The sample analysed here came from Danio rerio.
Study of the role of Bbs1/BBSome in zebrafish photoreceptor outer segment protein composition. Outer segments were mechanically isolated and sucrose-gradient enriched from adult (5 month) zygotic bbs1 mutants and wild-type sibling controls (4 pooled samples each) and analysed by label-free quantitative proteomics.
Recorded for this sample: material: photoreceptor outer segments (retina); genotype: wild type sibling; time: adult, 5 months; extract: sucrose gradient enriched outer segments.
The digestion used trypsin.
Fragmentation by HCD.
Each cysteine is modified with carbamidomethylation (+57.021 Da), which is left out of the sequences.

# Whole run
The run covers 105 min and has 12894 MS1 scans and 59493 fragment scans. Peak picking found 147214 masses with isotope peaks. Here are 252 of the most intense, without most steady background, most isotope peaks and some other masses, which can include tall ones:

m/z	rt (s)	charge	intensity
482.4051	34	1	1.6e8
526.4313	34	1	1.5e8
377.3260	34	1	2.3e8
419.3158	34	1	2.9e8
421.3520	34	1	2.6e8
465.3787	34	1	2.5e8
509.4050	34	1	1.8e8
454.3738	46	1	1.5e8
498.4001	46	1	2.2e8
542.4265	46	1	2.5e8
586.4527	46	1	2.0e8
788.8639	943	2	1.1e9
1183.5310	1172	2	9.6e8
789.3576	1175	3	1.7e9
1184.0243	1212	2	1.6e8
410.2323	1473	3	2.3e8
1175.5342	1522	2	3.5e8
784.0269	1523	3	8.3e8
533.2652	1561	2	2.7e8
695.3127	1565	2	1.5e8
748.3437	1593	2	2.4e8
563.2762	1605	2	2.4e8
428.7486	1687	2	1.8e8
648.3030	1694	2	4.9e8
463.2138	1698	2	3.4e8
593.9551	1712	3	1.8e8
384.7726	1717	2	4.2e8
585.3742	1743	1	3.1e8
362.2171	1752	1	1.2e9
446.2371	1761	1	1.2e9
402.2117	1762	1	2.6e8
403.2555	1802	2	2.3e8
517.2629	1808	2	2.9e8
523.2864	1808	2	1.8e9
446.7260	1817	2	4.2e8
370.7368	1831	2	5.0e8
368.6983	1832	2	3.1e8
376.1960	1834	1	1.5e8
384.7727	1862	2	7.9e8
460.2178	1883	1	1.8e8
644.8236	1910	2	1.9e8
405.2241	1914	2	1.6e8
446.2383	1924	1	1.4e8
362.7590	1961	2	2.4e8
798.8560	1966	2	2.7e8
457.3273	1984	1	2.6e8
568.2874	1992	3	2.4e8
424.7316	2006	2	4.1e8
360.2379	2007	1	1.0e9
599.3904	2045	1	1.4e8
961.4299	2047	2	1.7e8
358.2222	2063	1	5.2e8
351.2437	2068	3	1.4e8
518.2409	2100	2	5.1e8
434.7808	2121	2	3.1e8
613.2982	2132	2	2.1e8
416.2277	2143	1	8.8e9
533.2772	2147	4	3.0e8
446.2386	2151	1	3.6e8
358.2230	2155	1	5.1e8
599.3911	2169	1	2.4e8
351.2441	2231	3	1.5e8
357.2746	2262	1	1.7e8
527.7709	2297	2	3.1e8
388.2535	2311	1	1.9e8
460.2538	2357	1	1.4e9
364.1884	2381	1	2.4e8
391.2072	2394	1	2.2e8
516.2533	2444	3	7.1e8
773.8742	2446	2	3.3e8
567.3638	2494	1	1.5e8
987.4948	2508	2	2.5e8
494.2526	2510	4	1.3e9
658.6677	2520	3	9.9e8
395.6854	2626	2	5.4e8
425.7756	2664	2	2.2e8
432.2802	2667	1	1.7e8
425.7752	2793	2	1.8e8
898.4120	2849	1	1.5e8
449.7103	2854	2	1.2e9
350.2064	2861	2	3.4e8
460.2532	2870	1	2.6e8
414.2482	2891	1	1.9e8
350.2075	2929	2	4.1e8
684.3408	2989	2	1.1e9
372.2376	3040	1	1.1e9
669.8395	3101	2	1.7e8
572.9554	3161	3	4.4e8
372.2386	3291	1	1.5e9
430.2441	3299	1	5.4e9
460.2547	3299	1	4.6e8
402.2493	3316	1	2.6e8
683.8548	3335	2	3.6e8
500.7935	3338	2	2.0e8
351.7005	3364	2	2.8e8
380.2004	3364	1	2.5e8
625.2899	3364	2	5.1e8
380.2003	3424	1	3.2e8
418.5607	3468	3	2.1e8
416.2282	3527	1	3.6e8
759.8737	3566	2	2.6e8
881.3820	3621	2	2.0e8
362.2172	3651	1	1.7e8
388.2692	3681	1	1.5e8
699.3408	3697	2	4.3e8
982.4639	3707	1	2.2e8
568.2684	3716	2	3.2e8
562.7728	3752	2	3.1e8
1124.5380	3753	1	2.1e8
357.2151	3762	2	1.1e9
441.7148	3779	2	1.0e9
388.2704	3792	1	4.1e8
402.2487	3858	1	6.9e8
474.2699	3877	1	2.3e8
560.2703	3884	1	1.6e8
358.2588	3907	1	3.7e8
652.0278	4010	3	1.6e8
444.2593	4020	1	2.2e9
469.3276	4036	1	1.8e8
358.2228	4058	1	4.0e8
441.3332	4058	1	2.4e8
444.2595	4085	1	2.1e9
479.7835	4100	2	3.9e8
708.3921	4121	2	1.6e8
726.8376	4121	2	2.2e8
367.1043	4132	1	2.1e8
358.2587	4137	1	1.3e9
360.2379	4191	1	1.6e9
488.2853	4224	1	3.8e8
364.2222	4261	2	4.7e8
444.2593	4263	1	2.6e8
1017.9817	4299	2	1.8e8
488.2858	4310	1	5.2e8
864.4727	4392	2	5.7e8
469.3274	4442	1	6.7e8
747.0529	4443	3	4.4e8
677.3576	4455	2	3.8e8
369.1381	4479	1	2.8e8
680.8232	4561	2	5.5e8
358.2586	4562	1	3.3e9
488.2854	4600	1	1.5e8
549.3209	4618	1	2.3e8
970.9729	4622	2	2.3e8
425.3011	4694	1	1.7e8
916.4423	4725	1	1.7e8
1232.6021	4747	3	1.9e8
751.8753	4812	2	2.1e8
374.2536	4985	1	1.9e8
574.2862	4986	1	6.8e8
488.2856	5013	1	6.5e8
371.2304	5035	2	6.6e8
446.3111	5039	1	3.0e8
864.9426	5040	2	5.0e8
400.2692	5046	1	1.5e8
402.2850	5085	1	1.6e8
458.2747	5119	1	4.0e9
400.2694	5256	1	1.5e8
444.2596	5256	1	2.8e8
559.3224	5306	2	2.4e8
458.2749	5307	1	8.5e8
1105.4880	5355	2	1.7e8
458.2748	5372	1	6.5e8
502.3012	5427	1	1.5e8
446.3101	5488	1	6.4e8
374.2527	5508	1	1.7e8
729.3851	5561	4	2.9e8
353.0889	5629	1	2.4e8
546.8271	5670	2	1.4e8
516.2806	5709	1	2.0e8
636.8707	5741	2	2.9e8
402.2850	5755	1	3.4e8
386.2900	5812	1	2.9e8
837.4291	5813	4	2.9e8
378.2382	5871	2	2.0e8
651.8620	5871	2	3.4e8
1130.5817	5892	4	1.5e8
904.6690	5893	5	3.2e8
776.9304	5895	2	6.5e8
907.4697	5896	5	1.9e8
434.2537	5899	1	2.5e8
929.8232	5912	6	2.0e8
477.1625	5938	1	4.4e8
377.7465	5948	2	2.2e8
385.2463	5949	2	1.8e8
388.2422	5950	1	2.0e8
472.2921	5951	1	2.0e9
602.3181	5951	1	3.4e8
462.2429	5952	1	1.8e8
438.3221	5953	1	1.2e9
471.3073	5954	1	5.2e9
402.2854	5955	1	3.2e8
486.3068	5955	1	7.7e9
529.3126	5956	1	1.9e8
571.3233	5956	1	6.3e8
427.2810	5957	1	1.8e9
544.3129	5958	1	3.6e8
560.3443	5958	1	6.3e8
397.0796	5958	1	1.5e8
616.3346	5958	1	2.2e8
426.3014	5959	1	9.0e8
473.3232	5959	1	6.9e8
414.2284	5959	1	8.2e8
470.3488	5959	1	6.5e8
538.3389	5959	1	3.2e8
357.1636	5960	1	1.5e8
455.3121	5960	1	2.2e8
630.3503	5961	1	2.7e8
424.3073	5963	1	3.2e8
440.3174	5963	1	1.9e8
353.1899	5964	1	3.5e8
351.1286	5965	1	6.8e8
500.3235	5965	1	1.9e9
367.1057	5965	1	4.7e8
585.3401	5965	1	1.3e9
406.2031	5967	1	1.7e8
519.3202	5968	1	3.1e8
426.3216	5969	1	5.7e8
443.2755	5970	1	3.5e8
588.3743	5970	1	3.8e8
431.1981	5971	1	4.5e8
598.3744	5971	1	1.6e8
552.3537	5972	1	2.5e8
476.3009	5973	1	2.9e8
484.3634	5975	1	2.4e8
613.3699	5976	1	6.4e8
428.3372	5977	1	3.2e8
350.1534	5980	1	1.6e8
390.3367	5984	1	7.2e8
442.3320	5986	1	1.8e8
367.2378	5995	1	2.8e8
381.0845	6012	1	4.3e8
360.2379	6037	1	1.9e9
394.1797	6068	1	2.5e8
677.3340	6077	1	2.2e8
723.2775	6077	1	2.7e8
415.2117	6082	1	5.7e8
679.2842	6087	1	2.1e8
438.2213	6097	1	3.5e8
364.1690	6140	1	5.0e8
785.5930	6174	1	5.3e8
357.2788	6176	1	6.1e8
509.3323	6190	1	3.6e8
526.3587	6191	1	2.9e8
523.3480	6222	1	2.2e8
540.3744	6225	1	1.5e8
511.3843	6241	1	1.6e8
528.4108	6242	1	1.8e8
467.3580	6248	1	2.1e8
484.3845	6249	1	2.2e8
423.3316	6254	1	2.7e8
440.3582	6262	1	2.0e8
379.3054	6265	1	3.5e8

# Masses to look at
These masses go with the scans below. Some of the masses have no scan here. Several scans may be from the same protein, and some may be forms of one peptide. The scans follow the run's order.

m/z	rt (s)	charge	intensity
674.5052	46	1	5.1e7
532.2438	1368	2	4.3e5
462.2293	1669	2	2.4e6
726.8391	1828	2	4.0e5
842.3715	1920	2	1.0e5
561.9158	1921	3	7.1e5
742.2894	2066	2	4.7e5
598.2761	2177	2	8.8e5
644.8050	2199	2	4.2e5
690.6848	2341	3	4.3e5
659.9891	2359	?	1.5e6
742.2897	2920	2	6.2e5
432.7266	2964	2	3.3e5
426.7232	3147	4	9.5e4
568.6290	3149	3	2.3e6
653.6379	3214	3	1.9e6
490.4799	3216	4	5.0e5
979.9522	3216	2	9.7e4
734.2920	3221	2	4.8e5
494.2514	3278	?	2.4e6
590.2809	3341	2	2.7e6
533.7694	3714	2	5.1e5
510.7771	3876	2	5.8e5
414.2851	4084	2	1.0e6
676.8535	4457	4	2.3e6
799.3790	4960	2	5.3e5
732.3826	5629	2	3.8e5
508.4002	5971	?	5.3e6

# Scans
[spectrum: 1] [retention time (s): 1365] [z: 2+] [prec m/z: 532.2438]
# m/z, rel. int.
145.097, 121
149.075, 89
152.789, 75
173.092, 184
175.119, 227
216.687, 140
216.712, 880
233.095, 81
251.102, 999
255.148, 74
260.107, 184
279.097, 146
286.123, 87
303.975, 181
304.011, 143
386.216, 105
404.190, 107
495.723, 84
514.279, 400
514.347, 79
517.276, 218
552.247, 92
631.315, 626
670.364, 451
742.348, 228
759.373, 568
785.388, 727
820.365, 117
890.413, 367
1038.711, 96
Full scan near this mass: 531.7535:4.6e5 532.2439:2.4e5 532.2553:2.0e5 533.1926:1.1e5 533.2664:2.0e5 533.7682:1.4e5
Putative IDs:
* DYDGVQNPR - secure, 99%
Assignments:
  175.119 y(1)
  251.102 a(2)
  255.148 y(2)-NH3
  279.097 b(2)
  386.216 y(3)
  514.279 y(4)
  670.364 y(6)
  785.388 y(7)
Probable second peptide in the scan: ATMQNLNDR, charge 2, m/z 531.75; its peaks: b(2) 173.092, y(3) 404.190, y(4) 517.276, y(5) 631.315, y(6) 759.373, y(7) 890.413

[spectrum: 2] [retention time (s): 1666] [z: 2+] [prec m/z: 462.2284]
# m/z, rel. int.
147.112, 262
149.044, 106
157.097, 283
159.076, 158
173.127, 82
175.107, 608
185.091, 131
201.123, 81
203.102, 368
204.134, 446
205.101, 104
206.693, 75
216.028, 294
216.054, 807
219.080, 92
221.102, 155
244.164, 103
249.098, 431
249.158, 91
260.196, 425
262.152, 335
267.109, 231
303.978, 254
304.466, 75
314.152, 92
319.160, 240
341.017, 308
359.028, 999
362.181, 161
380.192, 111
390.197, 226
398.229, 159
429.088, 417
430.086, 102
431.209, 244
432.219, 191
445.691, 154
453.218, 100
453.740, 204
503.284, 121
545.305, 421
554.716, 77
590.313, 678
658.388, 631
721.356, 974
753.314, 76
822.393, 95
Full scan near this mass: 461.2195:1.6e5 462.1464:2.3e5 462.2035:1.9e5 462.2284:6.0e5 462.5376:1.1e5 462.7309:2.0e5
Putative IDs:
* TTMSLADGK - secure, 99%
Assignments:
  147.112 y(1)
  175.107 a(2)
  185.091 b(2)-H2O
  203.102 b(2)
  204.134 y(2)
  319.160 y(3)
  390.197 y(4)
  453.218 p-H2O++
  503.284 y(5)
  590.313 y(6)
  721.356 y(7)
  822.393 y(8)

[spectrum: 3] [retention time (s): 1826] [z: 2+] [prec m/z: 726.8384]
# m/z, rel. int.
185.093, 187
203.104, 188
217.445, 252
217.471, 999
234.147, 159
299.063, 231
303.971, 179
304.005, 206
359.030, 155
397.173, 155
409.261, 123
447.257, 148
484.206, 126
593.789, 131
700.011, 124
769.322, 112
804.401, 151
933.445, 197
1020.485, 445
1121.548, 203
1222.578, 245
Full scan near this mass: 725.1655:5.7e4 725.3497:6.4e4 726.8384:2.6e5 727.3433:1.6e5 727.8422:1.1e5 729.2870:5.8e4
Putative IDs:
* ETTTSEDLENVSK - secure, 99%
Assignments:
  203.104 a(2)
  234.147 y(2)
  447.257 y(4)
  804.401 y(7)
  933.445 y(8)
  1020.485 y(9)
  1121.548 y(10)
  1222.578 y(11)

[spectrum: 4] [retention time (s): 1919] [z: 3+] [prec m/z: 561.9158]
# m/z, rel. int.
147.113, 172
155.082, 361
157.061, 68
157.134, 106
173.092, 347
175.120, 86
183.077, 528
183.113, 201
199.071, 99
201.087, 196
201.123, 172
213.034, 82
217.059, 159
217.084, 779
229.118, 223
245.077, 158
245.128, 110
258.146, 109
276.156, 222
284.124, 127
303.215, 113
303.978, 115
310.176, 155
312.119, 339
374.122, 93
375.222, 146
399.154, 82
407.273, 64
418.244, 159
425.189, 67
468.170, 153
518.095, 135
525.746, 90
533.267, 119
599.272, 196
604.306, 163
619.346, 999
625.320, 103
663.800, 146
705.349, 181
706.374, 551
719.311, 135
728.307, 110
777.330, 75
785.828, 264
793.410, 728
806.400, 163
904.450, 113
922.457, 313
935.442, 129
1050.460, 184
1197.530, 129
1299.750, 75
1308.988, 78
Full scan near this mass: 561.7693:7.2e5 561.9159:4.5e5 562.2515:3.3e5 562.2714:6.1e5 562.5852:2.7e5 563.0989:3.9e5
Putative IDs:
* LDEEFDETTADDRK - secure, 99%
Assignments:
  147.113 y(1)
  201.123 a(2)
  229.118 b(2)
  303.215 y(2)
  374.122 int DEE
  418.244 y(3)
  525.746 y(9)++
  533.267 y(4)
  599.272 y(10)++
  604.306 y(5)
  663.800 y(11)++
  705.349 y(6)
  719.311 y(12)-H2O++
  728.307 y(12)++
  785.828 y(13)++
  806.400 y(7)
  935.442 y(8)
  1050.460 y(9)
  1197.530 y(10)

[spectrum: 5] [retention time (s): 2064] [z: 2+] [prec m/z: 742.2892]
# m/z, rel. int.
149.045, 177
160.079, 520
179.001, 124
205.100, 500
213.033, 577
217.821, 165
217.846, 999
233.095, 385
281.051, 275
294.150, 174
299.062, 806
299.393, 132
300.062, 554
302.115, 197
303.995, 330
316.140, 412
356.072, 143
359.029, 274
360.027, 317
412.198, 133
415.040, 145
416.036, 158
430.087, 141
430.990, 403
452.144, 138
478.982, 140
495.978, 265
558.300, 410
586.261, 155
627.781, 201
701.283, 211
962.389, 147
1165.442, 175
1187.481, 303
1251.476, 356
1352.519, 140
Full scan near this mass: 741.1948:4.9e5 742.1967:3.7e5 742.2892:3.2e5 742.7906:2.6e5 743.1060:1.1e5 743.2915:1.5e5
Putative IDs:
* MTSSDNFDEYM(ox)K - secure, 99%
Assignments:
  205.100 a(2)
  233.095 b(2)
  294.150 y(2)
  302.115 b(3)-H2O
  586.261 y(4)
  701.283 y(5)
  962.389 y(7)
  1187.481 y(10)-CH4SO
  1251.476 y(10)
  1352.519 y(11)

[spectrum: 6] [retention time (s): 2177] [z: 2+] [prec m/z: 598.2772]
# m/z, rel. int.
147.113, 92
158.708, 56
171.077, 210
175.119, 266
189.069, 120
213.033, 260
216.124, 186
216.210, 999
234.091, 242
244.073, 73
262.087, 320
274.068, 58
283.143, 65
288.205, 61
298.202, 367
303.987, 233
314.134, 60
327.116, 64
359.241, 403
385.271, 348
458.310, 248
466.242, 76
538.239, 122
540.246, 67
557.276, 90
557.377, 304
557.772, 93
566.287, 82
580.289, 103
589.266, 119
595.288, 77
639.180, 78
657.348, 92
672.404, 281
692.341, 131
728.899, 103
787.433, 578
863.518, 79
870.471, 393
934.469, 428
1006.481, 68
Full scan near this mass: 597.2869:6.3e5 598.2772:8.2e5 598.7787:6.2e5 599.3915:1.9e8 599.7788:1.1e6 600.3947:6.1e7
Putative IDs:
* CTM(ox)DDVVAIR - secure, 99%
Assignments:
  175.119 y(1)
  234.091 a(2)
  244.073 b(2)-H2O
  262.087 b(2)
  288.205 y(2)
  359.241 y(3)
  458.310 y(4)
  557.377 y(5)
  589.266 p-H2O++
  639.180 b(5)
  672.404 y(6)
  787.433 y(7)
  870.471 y(8)-CH4SO
  934.469 y(8)

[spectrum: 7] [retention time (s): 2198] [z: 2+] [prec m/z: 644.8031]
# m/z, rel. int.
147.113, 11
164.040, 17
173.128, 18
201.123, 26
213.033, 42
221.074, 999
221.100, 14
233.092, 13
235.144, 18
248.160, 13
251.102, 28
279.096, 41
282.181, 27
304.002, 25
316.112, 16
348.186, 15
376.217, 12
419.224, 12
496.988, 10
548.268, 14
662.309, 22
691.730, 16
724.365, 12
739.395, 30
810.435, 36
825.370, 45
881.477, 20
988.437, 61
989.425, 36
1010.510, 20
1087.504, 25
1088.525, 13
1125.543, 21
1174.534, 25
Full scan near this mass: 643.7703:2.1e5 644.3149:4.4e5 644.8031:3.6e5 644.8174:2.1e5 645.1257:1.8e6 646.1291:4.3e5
Putative IDs:
* YDEAASYIQTK - probable, 90%
Assignments:
  147.113 y(1)
  248.160 y(2)
  251.102 a(2)
  279.096 b(2)
  376.217 y(3)
  739.395 y(6)
  810.435 y(7)
  881.477 y(8)
  1010.510 y(9)
  1125.543 y(10)

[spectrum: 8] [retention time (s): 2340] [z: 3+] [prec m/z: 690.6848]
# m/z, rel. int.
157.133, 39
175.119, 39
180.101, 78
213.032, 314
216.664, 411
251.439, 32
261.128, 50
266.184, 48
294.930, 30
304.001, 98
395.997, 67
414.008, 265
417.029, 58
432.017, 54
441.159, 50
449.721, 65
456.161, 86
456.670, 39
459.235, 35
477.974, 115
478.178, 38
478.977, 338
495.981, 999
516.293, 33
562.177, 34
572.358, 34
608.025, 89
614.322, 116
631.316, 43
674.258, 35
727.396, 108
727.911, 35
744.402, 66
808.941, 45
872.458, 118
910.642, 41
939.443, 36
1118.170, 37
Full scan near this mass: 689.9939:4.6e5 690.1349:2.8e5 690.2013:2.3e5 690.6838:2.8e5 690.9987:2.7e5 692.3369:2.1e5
Putative IDs:
* IM(ox)PTQQQQQVQLDAQAAR - probable, 90%
Assignments:
  175.119 y(1)
  261.128 b(2)
  459.235 b(4)
  516.293 y(5)
  614.322 y(11)++
  631.316 y(6)
  744.402 y(7)
  872.458 y(8)

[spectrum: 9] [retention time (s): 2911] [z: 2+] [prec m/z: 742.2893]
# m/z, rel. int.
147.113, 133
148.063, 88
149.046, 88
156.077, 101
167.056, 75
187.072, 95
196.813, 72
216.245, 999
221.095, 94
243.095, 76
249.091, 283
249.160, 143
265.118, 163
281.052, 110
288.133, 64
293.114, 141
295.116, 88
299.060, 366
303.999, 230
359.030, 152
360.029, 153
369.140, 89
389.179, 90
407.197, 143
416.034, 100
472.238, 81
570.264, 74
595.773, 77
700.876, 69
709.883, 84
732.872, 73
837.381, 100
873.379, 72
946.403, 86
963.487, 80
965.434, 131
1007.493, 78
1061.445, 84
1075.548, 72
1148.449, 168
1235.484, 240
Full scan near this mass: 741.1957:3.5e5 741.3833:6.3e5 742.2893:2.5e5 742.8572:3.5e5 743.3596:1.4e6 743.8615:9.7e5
Putative IDs:
* M(ox)TSSDNFDEYMK - secure, 98%
Assignments:
  147.113 y(1)
  221.095 a(2)
  249.091 b(2)
  570.264 y(4)
  946.403 y(7)
  1061.445 y(8)
  1148.449 y(9)
  1235.484 y(10)

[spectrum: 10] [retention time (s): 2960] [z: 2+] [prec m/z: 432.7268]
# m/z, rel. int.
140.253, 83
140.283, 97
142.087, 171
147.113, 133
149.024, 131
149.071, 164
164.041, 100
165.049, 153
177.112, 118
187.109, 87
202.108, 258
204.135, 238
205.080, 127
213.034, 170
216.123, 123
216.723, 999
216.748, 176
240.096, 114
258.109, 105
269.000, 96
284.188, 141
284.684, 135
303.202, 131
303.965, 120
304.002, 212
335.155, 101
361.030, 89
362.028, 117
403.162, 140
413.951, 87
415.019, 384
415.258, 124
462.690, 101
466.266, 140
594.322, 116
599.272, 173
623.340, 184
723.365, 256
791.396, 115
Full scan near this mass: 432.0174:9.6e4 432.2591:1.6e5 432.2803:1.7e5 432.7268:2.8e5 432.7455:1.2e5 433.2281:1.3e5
Putative IDs:
* (ac)-VEQYVGK - secure, 99%
Assignments:
  142.087 b(1)
  147.113 y(1)
  187.109 y(2)-NH3
  204.135 y(2)
  303.202 y(3)
  466.266 y(4)
  594.322 y(5)
  723.365 y(6)

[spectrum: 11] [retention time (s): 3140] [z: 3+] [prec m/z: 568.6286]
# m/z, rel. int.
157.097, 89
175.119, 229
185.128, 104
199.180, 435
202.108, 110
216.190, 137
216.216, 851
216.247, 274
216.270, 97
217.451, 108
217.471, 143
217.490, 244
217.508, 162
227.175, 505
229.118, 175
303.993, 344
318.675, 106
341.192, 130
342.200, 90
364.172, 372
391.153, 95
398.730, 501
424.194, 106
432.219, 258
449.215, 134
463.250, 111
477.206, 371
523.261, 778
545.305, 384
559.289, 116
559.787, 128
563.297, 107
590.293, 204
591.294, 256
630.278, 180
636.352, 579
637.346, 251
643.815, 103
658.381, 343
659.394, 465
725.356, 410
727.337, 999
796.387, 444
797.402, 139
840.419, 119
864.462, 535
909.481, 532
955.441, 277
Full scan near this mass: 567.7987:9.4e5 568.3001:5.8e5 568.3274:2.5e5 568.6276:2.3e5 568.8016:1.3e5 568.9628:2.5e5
Putative IDs:
* HGASAVILDLPSSDGHK - secure, 99%
Assignments:
  318.675 b(7)++
  341.192 y(3)
  342.200 int ILD
  364.172 y(7)++
  424.194 b(5)
  523.261 b(6)
  630.278 y(6)
  636.352 b(7)
  727.337 y(7)
  840.419 y(8)
  864.462 b(9)
  955.441 y(9)

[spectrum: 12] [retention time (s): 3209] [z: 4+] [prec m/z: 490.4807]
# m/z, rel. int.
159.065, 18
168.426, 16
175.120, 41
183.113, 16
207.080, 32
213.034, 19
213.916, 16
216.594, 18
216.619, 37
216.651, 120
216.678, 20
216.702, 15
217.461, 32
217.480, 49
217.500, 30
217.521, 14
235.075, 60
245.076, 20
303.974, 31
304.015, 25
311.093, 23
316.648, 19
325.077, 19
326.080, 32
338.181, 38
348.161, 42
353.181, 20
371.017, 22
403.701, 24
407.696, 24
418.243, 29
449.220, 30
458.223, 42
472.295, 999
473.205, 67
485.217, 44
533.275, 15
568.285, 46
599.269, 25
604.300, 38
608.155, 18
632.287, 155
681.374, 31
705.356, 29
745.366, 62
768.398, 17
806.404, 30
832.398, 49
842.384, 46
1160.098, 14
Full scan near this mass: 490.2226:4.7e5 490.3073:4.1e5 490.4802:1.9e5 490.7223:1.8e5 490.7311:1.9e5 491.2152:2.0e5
Against scan 4, the neutral mass is about 275.17 Da heavier. Recurring here: scan 4's y(3), y(4), y(5), y(6), y(7) and y(10)++.
Putative IDs:
* FKLDEEFDETTADDRK - probable, 90%
Assignments:
  353.181 y(6)++
  403.701 y(7)++
  418.243 y(3)
  533.275 y(4)
  599.269 y(10)++
  604.300 y(5)
  705.356 y(6)
  806.404 y(7)
  842.384 y(14)++

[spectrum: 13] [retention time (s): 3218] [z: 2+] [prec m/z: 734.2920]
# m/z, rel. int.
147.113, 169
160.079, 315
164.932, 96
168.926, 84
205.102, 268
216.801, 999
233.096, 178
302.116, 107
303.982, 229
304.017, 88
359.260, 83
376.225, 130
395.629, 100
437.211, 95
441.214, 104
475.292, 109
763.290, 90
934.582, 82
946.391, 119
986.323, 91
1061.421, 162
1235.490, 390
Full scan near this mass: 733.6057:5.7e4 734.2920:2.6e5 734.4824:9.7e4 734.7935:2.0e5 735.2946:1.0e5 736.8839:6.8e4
Compared with scan 5, the neutral mass is about 15.99 Da lighter. Recurring here: that scan's b(2). Moved by the same mass: that scan's y(7) to 946.391, y(10) to 1235.490.
Putative IDs:
* MTSSDNFDEYMK - probable, 90%
Assignments:
  147.113 y(1)
  205.102 a(2)
  233.096 b(2)
  302.116 b(3)-H2O
  441.214 y(3)
  946.391 y(7)
  1061.421 y(8)
  1235.490 y(10)

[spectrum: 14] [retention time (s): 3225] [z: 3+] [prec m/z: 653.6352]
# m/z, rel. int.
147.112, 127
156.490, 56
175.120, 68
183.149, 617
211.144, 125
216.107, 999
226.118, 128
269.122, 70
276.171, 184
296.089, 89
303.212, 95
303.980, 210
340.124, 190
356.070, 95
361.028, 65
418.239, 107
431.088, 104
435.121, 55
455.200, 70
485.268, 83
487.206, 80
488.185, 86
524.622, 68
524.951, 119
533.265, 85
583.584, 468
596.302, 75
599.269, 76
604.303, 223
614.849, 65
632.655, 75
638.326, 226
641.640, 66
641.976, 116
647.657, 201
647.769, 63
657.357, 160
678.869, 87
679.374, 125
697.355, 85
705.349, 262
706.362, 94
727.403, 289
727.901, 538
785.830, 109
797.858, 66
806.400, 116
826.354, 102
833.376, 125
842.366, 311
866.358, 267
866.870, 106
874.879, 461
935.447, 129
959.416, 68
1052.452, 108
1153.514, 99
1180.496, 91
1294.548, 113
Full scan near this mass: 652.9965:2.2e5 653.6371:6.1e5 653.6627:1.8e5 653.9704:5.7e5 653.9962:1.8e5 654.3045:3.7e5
The same neutral mass as scan 12, in a different charge state and at about the same time. Shared peaks include scan 12's y(3), y(4), y(5), y(6), y(7), y(10)++ and y(14)++.
Putative IDs:
* FKLDEEFDETTADDRK - secure, 99%
Assignments:
  147.112 y(1)
  276.171 b(2)
  303.212 y(2)
  418.239 y(3)
  533.265 y(4)
  599.269 y(10)++
  604.303 y(5)
  705.349 y(6)
  785.830 y(13)++
  806.400 y(7)
  842.366 y(14)++
  935.447 y(8)
  1153.514 b(9)
  1180.496 y(10)-NH3

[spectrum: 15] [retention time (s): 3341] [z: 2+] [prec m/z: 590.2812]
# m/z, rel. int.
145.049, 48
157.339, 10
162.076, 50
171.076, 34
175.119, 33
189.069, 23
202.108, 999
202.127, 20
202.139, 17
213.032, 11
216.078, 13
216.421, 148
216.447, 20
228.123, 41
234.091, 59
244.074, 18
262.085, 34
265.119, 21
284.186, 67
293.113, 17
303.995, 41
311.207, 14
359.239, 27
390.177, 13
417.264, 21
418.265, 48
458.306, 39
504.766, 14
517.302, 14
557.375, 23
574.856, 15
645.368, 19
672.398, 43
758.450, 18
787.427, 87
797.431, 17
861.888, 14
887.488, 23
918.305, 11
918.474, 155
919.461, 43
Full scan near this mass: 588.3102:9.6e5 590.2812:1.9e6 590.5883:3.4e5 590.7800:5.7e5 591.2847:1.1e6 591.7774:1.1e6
Compared with scan 6, this peptide measures about 15.99 Da lighter. Shared peaks include scan 6's b(2), y(1), y(3), y(4), y(5), y(6) and y(7). Shifted by that mass: scan 6's y(8) to 918.474.
Putative IDs:
* CTMDDVVAIR - secure, 99%
Assignments:
  175.119 y(1)
  234.091 a(2)
  244.074 b(2)-H2O
  262.085 b(2)
  359.239 y(3)
  458.306 y(4)
  557.375 y(5)
  672.398 y(6)
  787.427 y(7)
  918.474 y(8)

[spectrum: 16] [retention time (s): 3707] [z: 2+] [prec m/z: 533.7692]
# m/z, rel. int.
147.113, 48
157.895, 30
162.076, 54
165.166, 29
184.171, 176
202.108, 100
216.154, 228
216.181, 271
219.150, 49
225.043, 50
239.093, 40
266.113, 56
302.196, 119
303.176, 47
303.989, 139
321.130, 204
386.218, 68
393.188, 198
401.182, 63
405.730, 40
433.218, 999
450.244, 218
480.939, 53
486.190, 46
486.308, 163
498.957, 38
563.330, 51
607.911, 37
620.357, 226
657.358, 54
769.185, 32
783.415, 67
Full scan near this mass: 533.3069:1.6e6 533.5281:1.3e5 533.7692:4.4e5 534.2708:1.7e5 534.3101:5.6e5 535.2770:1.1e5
Putative IDs:
* EGPYGIFAGR - secure, 99%
Assignments:
  266.113 b(3)-H2O
  303.176 y(3)
  433.218 y(4)-NH3
  450.244 y(4)
  486.190 b(5)-H2O
  563.330 y(5)
  620.357 y(6)
  783.415 y(7)

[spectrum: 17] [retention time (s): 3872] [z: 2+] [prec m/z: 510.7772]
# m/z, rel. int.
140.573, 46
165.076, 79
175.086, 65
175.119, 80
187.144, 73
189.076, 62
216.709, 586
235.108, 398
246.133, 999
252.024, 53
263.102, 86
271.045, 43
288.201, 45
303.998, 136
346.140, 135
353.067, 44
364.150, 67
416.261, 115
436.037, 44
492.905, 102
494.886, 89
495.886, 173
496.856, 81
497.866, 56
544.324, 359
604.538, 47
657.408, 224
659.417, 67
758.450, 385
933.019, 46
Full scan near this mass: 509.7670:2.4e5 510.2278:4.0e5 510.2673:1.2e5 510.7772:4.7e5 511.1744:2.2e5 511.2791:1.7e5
Putative IDs:
* DFTLQQLR - secure, 99%
Assignments:
  175.119 y(1)
  235.108 a(2)
  263.102 b(2)
  288.201 y(2)
  346.140 b(3)-H2O
  364.150 b(3)
  416.261 y(3)
  544.324 y(4)
  657.408 y(5)
  758.450 y(6)

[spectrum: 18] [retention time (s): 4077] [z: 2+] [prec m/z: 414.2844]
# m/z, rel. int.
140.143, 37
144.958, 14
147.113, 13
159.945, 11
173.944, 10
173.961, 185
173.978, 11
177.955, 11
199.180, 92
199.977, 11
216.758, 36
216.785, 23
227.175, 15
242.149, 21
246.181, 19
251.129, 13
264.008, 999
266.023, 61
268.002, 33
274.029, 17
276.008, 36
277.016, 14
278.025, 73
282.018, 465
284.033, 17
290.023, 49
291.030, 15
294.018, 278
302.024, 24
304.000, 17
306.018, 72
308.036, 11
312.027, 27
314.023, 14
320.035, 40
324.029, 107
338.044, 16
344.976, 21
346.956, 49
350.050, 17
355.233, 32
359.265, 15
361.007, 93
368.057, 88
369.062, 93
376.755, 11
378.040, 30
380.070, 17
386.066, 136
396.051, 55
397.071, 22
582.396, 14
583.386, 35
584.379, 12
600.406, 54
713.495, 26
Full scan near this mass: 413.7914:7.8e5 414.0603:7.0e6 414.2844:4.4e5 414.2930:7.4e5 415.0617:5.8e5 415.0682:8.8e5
Putative IDs:
* ILLELVK - uncertain, 45%
* LLLELVK - uncertain, 45%
Assignments for the leading candidate:
  147.113 y(1)
  199.180 a(2)
  227.175 b(2)
  246.181 y(2)
  359.265 y(3)
  583.386 y(5)-H2O

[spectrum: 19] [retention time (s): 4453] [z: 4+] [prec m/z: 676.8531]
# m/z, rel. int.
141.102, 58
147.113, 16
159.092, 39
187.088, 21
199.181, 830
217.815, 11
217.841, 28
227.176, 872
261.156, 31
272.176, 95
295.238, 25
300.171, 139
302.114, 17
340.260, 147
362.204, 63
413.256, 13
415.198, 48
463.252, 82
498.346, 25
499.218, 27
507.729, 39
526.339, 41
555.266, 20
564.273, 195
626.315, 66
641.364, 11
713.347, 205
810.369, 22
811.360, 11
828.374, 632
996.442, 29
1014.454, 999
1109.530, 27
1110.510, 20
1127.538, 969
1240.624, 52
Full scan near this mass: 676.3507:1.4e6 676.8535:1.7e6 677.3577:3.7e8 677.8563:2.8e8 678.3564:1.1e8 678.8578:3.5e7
Putative IDs: unknown

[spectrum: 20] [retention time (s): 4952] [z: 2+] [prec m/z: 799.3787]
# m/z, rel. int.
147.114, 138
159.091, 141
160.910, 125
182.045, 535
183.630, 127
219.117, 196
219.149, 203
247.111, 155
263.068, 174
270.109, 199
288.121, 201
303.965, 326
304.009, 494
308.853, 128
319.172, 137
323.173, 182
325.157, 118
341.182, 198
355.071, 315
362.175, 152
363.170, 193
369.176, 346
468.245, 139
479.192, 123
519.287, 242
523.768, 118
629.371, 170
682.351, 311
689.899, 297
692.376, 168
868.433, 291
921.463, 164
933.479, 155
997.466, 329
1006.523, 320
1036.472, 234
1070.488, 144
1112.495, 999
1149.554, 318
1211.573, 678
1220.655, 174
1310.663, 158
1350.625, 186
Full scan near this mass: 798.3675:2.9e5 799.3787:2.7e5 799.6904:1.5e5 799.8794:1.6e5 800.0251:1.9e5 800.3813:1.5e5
Putative IDs:
* EGTVVDEWYSLSGR - secure, 99%
Assignments:
  159.091 immonium W
  270.109 b(3)-H2O
  288.121 b(3)
  319.172 y(3)
  369.176 b(4)-H2O
  468.245 b(5)-H2O
  479.192 int EWY
  519.287 y(5)
  682.351 y(6)
  868.433 y(7)
  997.466 y(8)
  1112.495 y(9)
  1211.573 y(10)
  1310.663 y(11)

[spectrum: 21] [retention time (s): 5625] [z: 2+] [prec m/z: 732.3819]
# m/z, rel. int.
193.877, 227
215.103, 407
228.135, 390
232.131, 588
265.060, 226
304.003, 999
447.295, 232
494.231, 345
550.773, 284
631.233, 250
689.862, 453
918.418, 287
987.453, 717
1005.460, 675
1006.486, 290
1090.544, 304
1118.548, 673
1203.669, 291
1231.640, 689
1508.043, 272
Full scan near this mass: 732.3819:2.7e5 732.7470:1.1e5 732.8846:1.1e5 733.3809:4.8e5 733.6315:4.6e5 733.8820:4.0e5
Putative IDs:
* QRIDEFESILNV at M+1 - probable, 90%
Assignments:
  215.103 y(2)-NH3
  228.135 int LN
  232.131 y(2)
  494.231 b(8)-H2O++
  550.773 b(9)-H2O++
  918.418 b(7)
  987.453 b(8)-H2O
  1005.460 b(8)
  1118.548 b(9)
  1231.640 b(10)

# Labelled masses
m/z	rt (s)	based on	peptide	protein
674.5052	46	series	probably a PEG-type polymer or detergent, one of a series 44.026 Da apart in neutral mass	-
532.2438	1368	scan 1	DYDGVQNPR	pgrmc2
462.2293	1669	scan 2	TTMSLADGK	fabp4b
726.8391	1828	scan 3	ETTTSEDLENVSK	ermn
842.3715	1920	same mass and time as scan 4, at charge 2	LDEEFDETTADDRK	fabp4b
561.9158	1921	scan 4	LDEEFDETTADDRK	fabp4b
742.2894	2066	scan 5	MTSSDNFDEYM(ox)K	fabp4b
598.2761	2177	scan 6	CTM(ox)DDVVAIR	fabp4b
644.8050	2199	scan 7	YDEAASYIQTK	gnai2b
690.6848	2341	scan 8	IM(ox)PTQQQQQVQLDAQAAR	tollip
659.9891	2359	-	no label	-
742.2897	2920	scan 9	M(ox)TSSDNFDEYMK	fabp4b
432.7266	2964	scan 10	(ac)-VEQYVGK	fabp4b
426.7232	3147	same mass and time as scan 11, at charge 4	HGASAVILDLPSSDGHK	hsd17b10
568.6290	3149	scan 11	HGASAVILDLPSSDGHK	hsd17b10
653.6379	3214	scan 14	FKLDEEFDETTADDRK	fabp4b
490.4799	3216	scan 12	FKLDEEFDETTADDRK	fabp4b
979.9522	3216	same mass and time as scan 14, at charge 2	FKLDEEFDETTADDRK	fabp4b
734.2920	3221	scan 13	MTSSDNFDEYMK	fabp4b
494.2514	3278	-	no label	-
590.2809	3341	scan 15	CTMDDVVAIR	fabp4b
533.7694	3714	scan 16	EGPYGIFAGR	pgrmc2
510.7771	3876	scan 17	DFTLQQLR	pgrmc2
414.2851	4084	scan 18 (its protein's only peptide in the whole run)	ILLELVK (I or L uncertain)	cep43 (rests on one peptide)
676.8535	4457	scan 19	no label	-
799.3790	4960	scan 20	EGTVVDEWYSLSGR	tollip
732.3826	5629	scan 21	QRIDEFESILNV at M+1	ermn
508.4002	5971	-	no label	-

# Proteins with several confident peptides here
- Scans 1, 16 and 17: 3 peptides of Membrane-associated progesterone receptor component 2 (pgrmc2, Q7SZC7). These scans cover residues 80-96 and 118-127 of its 201 residues.
- Scans 2, 4, 5, 6, 9, 10, 12, 13, 14 and 15: 6 peptides of Adipocyte fatty acid-binding protein (fabp4b, Q503X5). These scans cover residues 2-8, 11-22, 66-81, 84-92 and 119-128 of its 134 residues.
- Scans 3 and 21: 2 peptides of Ermin (ermn, A0AC58FWV5). These scans cover residues 71-83 and 158-169 of its 169 residues.
- Scans 8 and 20: 2 peptides of Toll-interacting protein (tollip, Q7ZV43). These scans cover residues 24-41 and 144-157 of its 276 residues.